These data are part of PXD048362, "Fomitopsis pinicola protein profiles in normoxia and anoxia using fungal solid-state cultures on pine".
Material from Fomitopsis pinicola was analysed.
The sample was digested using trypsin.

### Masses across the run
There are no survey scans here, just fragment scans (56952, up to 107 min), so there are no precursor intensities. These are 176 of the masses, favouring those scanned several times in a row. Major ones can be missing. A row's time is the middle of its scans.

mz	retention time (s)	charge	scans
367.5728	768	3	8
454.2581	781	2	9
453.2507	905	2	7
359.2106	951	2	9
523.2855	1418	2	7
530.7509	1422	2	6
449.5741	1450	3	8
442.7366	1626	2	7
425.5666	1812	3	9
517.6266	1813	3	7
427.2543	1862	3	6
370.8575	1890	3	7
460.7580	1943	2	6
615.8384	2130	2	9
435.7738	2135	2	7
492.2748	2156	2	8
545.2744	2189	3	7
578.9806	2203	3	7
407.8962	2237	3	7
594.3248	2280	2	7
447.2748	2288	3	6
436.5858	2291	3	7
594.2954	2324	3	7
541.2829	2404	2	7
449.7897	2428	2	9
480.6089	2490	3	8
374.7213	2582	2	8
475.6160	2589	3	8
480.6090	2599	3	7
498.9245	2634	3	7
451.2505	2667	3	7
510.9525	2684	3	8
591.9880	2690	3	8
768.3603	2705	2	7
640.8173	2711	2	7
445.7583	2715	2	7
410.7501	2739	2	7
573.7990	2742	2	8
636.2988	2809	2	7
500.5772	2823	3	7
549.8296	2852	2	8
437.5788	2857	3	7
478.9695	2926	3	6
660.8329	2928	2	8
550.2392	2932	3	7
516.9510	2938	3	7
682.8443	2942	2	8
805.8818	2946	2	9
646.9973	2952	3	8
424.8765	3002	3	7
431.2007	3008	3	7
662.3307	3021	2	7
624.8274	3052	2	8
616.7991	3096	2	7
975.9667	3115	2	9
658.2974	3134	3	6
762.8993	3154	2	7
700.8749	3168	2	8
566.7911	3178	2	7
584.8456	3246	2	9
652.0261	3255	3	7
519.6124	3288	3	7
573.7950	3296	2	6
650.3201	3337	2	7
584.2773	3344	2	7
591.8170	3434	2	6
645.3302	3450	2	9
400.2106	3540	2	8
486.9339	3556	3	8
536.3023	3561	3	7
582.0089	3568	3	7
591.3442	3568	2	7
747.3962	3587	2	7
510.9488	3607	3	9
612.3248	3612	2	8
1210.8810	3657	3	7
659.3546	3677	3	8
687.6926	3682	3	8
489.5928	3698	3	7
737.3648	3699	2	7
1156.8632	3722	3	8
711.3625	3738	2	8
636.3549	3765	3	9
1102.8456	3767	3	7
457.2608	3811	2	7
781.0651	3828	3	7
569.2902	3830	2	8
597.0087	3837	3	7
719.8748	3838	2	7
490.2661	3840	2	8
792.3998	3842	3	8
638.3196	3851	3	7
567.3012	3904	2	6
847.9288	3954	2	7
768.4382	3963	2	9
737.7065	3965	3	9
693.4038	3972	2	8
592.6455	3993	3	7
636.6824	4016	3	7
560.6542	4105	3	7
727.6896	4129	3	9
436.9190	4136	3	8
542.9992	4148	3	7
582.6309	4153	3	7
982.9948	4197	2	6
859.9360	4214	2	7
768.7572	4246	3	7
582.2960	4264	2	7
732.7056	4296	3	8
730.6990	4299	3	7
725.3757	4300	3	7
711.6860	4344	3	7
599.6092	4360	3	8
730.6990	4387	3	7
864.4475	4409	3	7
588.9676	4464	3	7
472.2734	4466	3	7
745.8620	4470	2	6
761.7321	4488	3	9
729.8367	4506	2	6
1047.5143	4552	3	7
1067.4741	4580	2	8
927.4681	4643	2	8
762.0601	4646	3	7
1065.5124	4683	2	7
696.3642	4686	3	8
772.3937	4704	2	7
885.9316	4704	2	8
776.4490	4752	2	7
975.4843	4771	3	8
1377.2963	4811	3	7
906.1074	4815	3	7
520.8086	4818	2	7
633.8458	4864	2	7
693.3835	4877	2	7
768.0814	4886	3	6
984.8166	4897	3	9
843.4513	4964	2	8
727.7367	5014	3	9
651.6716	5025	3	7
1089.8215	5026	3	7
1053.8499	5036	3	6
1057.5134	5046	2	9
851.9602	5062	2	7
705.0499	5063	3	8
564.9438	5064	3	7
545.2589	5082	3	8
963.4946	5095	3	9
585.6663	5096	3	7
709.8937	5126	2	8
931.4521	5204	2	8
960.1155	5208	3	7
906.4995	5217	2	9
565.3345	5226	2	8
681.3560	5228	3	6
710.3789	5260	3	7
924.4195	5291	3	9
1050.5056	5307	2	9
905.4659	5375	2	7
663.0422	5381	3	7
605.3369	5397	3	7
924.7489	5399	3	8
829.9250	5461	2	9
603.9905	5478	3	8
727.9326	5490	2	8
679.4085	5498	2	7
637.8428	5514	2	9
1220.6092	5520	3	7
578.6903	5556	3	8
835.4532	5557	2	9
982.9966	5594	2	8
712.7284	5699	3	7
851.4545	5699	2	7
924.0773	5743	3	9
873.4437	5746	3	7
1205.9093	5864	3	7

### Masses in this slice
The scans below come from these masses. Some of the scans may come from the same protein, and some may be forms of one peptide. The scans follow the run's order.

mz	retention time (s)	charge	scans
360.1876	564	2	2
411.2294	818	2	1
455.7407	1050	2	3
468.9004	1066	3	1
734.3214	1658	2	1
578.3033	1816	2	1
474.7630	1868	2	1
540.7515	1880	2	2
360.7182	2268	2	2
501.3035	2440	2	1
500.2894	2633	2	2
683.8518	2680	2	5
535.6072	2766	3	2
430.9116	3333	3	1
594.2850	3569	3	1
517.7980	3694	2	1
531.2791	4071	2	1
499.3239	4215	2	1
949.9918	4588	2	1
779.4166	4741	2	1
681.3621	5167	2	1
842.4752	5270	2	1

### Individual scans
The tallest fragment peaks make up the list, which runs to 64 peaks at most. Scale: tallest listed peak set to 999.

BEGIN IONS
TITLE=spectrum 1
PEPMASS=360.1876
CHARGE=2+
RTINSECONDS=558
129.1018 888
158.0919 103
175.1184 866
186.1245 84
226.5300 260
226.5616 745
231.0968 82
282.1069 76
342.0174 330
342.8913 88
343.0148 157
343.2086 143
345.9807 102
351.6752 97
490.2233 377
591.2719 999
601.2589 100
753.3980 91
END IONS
Candidate: KGDSQGK [low, 60%]
Peak assignments:
y(1)-H2O	129.1018
b(2)	186.1245
precursor-NH3^2+	351.6752
y(6)	591.2719

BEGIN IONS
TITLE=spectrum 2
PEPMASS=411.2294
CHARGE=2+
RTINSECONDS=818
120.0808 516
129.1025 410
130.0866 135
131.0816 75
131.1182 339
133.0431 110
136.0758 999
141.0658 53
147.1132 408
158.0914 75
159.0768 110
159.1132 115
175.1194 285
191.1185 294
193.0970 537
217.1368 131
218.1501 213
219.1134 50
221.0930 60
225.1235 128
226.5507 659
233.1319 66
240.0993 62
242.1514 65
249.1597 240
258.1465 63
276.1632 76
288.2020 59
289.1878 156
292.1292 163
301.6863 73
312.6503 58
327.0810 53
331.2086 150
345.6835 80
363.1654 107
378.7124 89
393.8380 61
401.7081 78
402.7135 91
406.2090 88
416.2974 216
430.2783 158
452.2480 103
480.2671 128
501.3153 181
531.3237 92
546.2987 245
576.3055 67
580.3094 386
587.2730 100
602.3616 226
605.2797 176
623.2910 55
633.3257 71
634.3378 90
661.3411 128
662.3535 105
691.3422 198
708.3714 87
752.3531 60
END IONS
Candidate: LQGAYAAK [very high, 99%]
Peak assignments:
y(1)-H2O	129.1025
y(1)-NH3	130.0866
Y immonium	136.0758
y(1)	147.1132
y(2)	218.1501
b(2)-NH3	225.1235
b(2)	242.1514
y(3)	289.1878
GAY internal	292.1292
GAYA internal	363.1654
precursor-NH3^2+	402.7135
y(4)	452.2480
y(6)	580.3094
y(7)-NH3	691.3422
y(7)	708.3714

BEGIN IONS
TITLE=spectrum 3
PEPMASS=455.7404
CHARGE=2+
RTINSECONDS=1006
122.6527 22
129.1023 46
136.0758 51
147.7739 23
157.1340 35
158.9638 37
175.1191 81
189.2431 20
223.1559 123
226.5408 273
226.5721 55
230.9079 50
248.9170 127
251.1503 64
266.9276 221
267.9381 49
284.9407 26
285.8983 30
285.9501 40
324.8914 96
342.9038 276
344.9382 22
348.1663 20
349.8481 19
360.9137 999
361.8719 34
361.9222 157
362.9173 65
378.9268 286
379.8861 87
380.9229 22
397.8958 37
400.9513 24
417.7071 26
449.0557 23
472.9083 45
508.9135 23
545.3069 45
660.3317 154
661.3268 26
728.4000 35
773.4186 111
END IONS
Candidate: not identified

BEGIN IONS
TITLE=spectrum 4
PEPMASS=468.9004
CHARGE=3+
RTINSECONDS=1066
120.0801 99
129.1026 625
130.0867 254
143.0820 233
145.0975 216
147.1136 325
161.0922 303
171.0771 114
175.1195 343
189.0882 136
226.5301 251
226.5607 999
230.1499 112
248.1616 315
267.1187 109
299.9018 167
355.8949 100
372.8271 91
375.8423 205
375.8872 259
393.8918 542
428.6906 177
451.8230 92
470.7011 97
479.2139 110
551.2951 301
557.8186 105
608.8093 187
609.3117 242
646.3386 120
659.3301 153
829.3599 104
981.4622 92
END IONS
Candidate: STDGHRFDQLTK [high, 90%]
Peak assignments:
F immonium	120.0801
y(1)-H2O	129.1026
y(1)-NH3	130.0867
y(1)	147.1136
a(2)	161.0922
b(2)-H2O	171.0771
b(2)	189.0882
y(2)-H2O	230.1499
y(2)	248.1616
y(9)^2+	551.2951
y(10)^2+	608.8093
y(10)^2+ isotope	609.3117
y(11)^2+	659.3301

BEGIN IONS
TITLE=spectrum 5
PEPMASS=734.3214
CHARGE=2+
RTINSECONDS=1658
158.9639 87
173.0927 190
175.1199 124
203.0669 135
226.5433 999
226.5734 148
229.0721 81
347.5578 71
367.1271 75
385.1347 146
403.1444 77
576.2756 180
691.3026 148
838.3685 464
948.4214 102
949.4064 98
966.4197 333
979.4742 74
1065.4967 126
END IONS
Candidate: EASDVQFDETGNR [very high, 99%]
Peak assignments:
a(2)	173.0927
y(1)	175.1199
SD internal	203.0669
b(4)-H2O	385.1347
b(4)	403.1444
y(5)	576.2756
y(6)	691.3026
y(7)	838.3685
y(8)-H2O	948.4214
y(8)-NH3	949.4064
y(8)	966.4197
y(9)	1065.4967

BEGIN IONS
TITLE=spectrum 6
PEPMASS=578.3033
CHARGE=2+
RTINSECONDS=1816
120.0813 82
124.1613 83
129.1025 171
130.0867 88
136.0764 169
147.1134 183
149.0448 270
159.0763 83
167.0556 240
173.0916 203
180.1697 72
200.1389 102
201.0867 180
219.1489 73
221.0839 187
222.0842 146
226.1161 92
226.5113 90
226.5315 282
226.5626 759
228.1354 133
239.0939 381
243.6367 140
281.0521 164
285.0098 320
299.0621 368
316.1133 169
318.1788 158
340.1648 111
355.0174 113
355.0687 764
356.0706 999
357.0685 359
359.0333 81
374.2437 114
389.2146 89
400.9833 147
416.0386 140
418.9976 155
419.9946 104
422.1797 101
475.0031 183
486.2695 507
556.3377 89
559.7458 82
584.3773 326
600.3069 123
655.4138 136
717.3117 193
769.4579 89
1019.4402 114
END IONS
Candidate: AEDANAPINIK [high, 90%]
Peak assignments:
y(1)-H2O	129.1025
y(1)-NH3	130.0867
y(1)	147.1134
a(2)	173.0916
b(2)	201.0867
b(3)	316.1133
y(3)	374.2437
y(5)	584.3773
y(6)	655.4138
y(7)	769.4579
Apparently also in the isolation window: TTYHDVTSNLNPAGNK [z=3] - y(3) 318.1788, y(4) 389.2146, y(5) 486.2695, y(6) 600.3069, b(9) 1019.4402

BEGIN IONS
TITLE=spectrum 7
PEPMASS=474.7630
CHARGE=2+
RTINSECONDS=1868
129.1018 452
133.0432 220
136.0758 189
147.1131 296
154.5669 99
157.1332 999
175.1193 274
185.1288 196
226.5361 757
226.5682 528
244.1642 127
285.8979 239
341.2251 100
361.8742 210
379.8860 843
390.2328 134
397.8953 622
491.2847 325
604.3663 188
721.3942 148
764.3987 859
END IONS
Candidate: AIC[+57.0215]LTSGVK [very high, 99%]
Peak assignments:
y(1)-H2O	129.1018
C(cam) immonium	133.0432
y(1)	147.1131
a(2)	157.1332
b(2)	185.1288
y(4)	390.2328
y(5)	491.2847
y(6)	604.3663
y(7)	764.3987

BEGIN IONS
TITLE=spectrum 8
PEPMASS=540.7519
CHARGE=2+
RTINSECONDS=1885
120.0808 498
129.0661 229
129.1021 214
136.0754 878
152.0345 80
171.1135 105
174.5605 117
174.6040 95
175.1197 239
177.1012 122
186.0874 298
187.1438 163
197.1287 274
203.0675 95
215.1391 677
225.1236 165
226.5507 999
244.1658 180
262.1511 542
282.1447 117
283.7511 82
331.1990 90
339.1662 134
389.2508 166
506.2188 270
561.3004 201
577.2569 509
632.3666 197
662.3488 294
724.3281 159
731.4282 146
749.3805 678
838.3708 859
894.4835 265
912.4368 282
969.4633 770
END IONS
Candidate: EIGGFAEDSR [very high, 99%]
Peak assignments:
F immonium	120.0808
y(1)	175.1197
a(2)	215.1391
b(2)-H2O	225.1236
y(2)	262.1511
b(3)-H2O	282.1447
b(4)-H2O	339.1662
y(4)	506.2188
y(5)	577.2569
y(6)	724.3281
y(8)	838.3708
Apparently also in the isolation window: GQYVSLTSPK [z=2] - b(2) 186.0874, y(2) 244.1658, y(3) 331.1990, y(6) 632.3666, y(7) 731.4282, b(7) 749.3805

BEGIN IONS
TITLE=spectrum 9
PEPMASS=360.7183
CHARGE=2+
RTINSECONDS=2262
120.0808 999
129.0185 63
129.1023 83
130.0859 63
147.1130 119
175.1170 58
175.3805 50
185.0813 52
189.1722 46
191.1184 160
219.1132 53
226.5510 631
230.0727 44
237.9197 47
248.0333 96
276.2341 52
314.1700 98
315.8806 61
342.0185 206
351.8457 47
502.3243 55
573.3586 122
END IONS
Candidate: no reliable match

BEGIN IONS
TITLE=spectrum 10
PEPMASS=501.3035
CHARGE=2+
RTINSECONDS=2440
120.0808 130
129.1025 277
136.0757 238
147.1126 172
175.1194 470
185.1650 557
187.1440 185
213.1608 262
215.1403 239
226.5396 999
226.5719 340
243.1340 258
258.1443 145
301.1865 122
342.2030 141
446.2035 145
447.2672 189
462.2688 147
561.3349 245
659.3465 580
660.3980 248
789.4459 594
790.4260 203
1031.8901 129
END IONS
Candidate: VLEVVSTVR [very high, 99%]
Peak assignments:
y(1)	175.1194
a(2)	185.1650
b(2)	213.1608
b(3)	342.2030
y(4)	462.2688
y(5)	561.3349
y(6)	660.3980
y(7)	789.4459

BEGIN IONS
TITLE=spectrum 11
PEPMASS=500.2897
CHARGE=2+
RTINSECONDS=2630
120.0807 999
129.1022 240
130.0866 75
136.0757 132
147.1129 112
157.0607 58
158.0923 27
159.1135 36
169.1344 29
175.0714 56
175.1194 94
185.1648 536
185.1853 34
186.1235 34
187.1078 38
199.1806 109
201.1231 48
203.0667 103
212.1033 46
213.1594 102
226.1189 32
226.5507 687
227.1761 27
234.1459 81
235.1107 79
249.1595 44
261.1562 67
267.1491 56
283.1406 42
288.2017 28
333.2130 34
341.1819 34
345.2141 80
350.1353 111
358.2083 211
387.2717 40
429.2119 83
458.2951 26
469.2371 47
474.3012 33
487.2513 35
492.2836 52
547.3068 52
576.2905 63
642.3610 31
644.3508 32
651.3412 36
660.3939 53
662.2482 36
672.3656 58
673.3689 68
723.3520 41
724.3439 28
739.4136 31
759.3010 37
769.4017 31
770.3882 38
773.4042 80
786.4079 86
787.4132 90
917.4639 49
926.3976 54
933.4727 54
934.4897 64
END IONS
Candidate: LLEADLPTK [moderate, 75%]
Peak assignments:
y(1)-H2O	129.1022
y(1)-NH3	130.0866
y(1)	147.1129
a(2)	199.1806
b(2)	227.1761
y(3)	345.2141
y(4)	458.2951
y(7)	773.4042
Apparently also in the isolation window: LVSDFFNGKEPNK [z=3] - b(2) 213.1594, y(2) 261.1562, y(3) 358.2083, y(4) 487.2513, y(6) 672.3656, y(7) 786.4079, y(8) 933.4727

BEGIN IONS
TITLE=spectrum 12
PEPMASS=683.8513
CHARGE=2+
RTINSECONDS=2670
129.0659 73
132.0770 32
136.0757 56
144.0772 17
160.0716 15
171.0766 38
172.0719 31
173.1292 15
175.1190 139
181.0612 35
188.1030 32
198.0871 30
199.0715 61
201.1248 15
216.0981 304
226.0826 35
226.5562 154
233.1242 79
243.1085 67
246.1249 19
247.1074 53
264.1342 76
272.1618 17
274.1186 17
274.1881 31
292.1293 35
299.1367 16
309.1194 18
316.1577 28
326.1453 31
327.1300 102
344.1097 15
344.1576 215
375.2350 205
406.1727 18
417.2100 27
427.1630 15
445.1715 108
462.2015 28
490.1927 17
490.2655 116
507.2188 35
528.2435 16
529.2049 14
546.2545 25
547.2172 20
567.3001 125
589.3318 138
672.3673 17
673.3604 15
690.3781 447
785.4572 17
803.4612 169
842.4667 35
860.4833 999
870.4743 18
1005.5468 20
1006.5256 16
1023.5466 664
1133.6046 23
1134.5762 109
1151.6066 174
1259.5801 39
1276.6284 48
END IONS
Candidate: unknown

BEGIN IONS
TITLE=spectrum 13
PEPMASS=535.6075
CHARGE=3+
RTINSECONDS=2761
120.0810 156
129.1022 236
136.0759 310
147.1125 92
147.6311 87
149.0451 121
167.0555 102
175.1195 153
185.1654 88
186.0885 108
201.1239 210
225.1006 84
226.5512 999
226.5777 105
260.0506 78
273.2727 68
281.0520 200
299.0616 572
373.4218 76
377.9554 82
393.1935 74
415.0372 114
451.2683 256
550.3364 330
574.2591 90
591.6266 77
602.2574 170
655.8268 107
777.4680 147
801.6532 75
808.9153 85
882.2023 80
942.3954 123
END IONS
Candidate: ATEHYPEGGIVYLR [high, 90%]
Peak assignments:
Y immonium	136.0759
y(1)	175.1195
y(3)	451.2683
y(4)	550.3364
b(5)	602.2574
y(7)	777.4680
b(9)	942.3954

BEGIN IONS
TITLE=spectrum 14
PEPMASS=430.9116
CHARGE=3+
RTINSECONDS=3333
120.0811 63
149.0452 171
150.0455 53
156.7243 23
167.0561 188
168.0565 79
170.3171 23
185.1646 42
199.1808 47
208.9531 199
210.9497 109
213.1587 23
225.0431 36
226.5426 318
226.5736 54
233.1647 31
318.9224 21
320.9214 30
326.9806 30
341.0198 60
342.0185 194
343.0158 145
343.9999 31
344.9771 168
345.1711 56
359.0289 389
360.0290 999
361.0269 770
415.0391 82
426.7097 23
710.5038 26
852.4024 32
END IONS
Candidate: LVLIYHEFTR [high, 90%]
Peak assignments:
F immonium	120.0811
a(2)	185.1646
b(2)	213.1587
y(5)^2+	345.1711
y(6)^2+	426.7097
y(6)	852.4024

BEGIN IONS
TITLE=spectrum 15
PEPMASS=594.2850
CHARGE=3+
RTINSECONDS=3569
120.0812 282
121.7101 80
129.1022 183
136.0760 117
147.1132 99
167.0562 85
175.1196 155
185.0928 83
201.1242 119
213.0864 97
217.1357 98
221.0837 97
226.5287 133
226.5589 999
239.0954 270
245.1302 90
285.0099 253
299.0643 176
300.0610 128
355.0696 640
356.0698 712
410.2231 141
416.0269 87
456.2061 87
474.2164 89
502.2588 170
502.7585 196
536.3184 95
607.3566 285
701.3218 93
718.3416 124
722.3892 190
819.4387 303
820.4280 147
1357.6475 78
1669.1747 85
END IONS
Candidate: KEDTPFEDPDATFIR [very high, 99%]
Peak assignments:
F immonium	120.0812
y(1)	175.1196
y(7)^2+	410.2231
b(4)-H2O	456.2061
b(4)	474.2164
y(4)	536.3184
y(5)	607.3566
b(6)-NH3	701.3218
b(6)	718.3416
y(6)	722.3892
y(7)	819.4387

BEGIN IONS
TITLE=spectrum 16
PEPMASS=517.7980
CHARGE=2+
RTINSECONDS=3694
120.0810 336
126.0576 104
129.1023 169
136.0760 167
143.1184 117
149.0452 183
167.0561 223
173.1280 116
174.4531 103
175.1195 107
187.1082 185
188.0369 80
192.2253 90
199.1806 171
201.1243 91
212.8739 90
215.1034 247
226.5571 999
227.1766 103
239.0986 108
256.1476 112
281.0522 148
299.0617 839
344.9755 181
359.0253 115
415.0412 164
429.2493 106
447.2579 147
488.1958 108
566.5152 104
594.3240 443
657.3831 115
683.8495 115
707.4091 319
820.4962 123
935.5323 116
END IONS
Candidate: VDILFSNVK [very high, 99%]
Peak assignments:
F immonium	120.0810
y(1)-H2O	129.1023
a(2)	187.1082
b(2)	215.1034
y(4)-H2O	429.2493
y(4)	447.2579
y(5)	594.3240
y(6)	707.4091
y(7)	820.4962
y(8)	935.5323

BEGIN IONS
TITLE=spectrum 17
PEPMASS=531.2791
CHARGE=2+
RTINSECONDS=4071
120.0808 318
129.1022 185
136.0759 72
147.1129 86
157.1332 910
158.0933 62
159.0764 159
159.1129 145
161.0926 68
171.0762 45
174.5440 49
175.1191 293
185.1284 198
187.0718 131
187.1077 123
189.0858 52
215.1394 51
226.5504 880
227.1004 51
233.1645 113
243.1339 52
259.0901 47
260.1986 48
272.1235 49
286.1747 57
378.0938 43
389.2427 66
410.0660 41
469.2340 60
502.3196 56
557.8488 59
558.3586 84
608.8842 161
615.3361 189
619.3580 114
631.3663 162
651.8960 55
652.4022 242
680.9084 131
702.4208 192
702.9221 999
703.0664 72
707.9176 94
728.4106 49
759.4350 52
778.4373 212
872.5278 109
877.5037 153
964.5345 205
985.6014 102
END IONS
Candidate: DAFLPELEK [high, 90%]
Peak assignments:
F immonium	120.0808
y(1)-H2O	129.1022
y(1)	147.1129
a(2)	159.0764
b(2)	187.0718
y(3)	389.2427
y(5)	615.3361

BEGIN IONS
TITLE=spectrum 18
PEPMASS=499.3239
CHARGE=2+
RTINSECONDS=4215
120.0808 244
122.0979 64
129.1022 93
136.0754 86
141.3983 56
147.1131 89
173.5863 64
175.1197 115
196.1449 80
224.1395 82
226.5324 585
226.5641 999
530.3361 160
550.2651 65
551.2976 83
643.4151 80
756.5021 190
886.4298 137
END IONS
Candidate: QLLILIER [high, 95%]
Peak assignments:
y(1)	175.1197
b(2)-H2O	224.1395
y(4)	530.3361
y(5)	643.4151
y(6)	756.5021

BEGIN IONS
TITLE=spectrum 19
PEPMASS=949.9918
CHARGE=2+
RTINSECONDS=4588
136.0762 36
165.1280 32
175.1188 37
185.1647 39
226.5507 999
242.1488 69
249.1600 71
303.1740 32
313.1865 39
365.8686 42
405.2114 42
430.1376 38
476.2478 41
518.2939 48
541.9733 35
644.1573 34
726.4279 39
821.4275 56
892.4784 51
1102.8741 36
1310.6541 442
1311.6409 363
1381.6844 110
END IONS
Candidate: YLAGLAPGTYAGLYNAAGR [high, 90%]
Peak assignments:
Y immonium	136.0762
y(1)	175.1188
LAG internal	242.1488
a(2)	249.1600
y(3)	303.1740
AGLA internal	313.1865
b(4)	405.2114
b(5)	518.2939
y(8)	821.4275
y(9)	892.4784
y(13)	1310.6541
y(14)	1381.6844

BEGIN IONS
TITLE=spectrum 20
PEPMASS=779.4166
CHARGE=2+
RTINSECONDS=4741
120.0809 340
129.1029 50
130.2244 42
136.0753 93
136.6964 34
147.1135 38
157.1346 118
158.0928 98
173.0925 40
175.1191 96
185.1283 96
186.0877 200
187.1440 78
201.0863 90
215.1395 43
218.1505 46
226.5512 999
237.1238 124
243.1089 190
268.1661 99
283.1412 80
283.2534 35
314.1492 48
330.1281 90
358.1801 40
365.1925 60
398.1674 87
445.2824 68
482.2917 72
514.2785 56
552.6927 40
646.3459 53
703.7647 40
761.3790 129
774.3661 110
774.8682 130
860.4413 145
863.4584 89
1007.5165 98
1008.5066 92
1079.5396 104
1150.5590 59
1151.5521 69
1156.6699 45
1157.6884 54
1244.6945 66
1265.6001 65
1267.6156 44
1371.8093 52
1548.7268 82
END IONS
Candidate: NAGAPVDIDIFVQAK [high, 90%]
Peak assignments:
F immonium	120.0809
y(1)-H2O	129.1029
y(1)	147.1135
a(2)	158.0928
b(2)	186.0877
y(2)	218.1505
b(3)	243.1089
APV internal	268.1661
b(4)	314.1492
y(4)	445.2824
y(11)	1244.6945

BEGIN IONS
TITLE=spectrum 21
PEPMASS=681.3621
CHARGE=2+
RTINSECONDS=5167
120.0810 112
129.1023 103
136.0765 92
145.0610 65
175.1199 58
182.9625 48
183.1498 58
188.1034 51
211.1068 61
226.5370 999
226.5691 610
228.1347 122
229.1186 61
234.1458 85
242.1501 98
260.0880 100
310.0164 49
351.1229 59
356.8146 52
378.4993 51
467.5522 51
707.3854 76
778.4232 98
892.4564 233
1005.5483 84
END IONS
Candidate: [+42.0106]-SVQLNAALFNSR [very high, 99%]
Peak assignments:
F immonium	120.0810
y(1)	175.1199
b(2)-H2O	211.1068
b(2)	229.1186
y(6)	707.3854
y(7)	778.4232
y(9)	1005.5483

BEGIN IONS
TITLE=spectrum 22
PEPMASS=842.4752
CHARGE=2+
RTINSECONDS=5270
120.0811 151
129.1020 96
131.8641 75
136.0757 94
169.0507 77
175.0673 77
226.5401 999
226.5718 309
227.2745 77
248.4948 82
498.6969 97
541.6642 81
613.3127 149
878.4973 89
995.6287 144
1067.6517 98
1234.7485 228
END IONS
Candidate: NTFSPAAGELPVVLLR [low, 60%]
Peak assignments:
F immonium	120.0811
y(9)	995.6287
y(12)	1234.7485

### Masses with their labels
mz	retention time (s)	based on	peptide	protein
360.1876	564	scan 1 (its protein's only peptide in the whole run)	KGDSQGK (uncertain)	ubiquitinyl hydrolase 1 (A0A165PF60), if the peptide is right (rests on one peptide)
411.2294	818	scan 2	LQGAYAAK	Ubiquitin-like domain-containing protein (S8FF04)
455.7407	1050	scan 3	no label	-
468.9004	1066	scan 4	STDGHRFDQLTK	FACT complex subunit (S8FPE1)
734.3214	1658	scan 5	EASDVQFDETGNR	FACT complex subunit (S8FPE1)
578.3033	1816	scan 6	AEDANAPINIK	Ubiquitin-like domain-containing protein (S8FF04)
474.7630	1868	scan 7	AIC[+57.0215]LTSGVK	FACT complex subunit (S8FPE1)
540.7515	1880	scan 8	EIGGFAEDSR	BD-FAE-like domain-containing protein (S8FVJ3)
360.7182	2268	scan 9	no label	-
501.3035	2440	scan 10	VLEVVSTVR	Ras GEF (A0A165TRL1)
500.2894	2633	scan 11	LLEADLPTK (uncertain)	Cytochrome P450 (S8F4X9), if the peptide is right
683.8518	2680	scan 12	no label	-
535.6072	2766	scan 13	ATEHYPEGGIVYLR	Glycoside hydrolase family 5 domain-containing protein (S8E7T9)
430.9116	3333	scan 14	LVLIYHEFTR	Cytochrome P450 (S8F4X9)
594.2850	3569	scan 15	KEDTPFEDPDATFIR	FACT complex subunit (S8FPE1)
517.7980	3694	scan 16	VDILFSNVK	FACT complex subunit (S8FPE1)
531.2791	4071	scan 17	DAFLPELEK	BD-FAE-like domain-containing protein (S8FVJ3)
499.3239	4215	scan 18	QLLILIER	Ras GEF (A0A165TRL1)
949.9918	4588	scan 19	YLAGLAPGTYAGLYNAAGR	tripeptidyl-peptidase II (S8E669)
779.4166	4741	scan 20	NAGAPVDIDIFVQAK	FACT complex subunit (S8FPE1)
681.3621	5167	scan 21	[+42.0106]-SVQLNAALFNSR	FACT complex subunit (S8FPE1)
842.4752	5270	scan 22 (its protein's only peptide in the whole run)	NTFSPAAGELPVVLLR (uncertain)	PSD2, if the peptide is right (rests on one peptide)

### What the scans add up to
- Scans 2 and 6: 2 peptides of Ubiquitin-like domain-containing protein (FOMPIDRAFT_1025191, S8FF04, Fomitopsis schrenkii). These scans cover residues 17-27 and 49-56 of its 101 residues.
- Scans 4, 5, 7, 15, 16, 20 and 21: 7 peptides of FACT complex subunit (FOMPIDRAFT_1163429, S8FPE1, Fomitopsis schrenkii). These scans cover residues 2-13, 97-111, 429-437, 612-626, 632-643, 718-726 and 764-776 of its 1089 residues.
- Scans 8 and 17: 2 peptides of BD-FAE-like domain-containing protein (FOMPIDRAFT_1047945, S8FVJ3, Fomitopsis schrenkii). These scans cover residues 26-34 and 257-266 of its 333 residues.
- Scans 10 and 18: 2 peptides of Ras GEF (DAEQUDRAFT_754252, A0A165TRL1, Daedalea quercina). These scans cover residues 425-433 and 1020-1027 of its 1316 residues.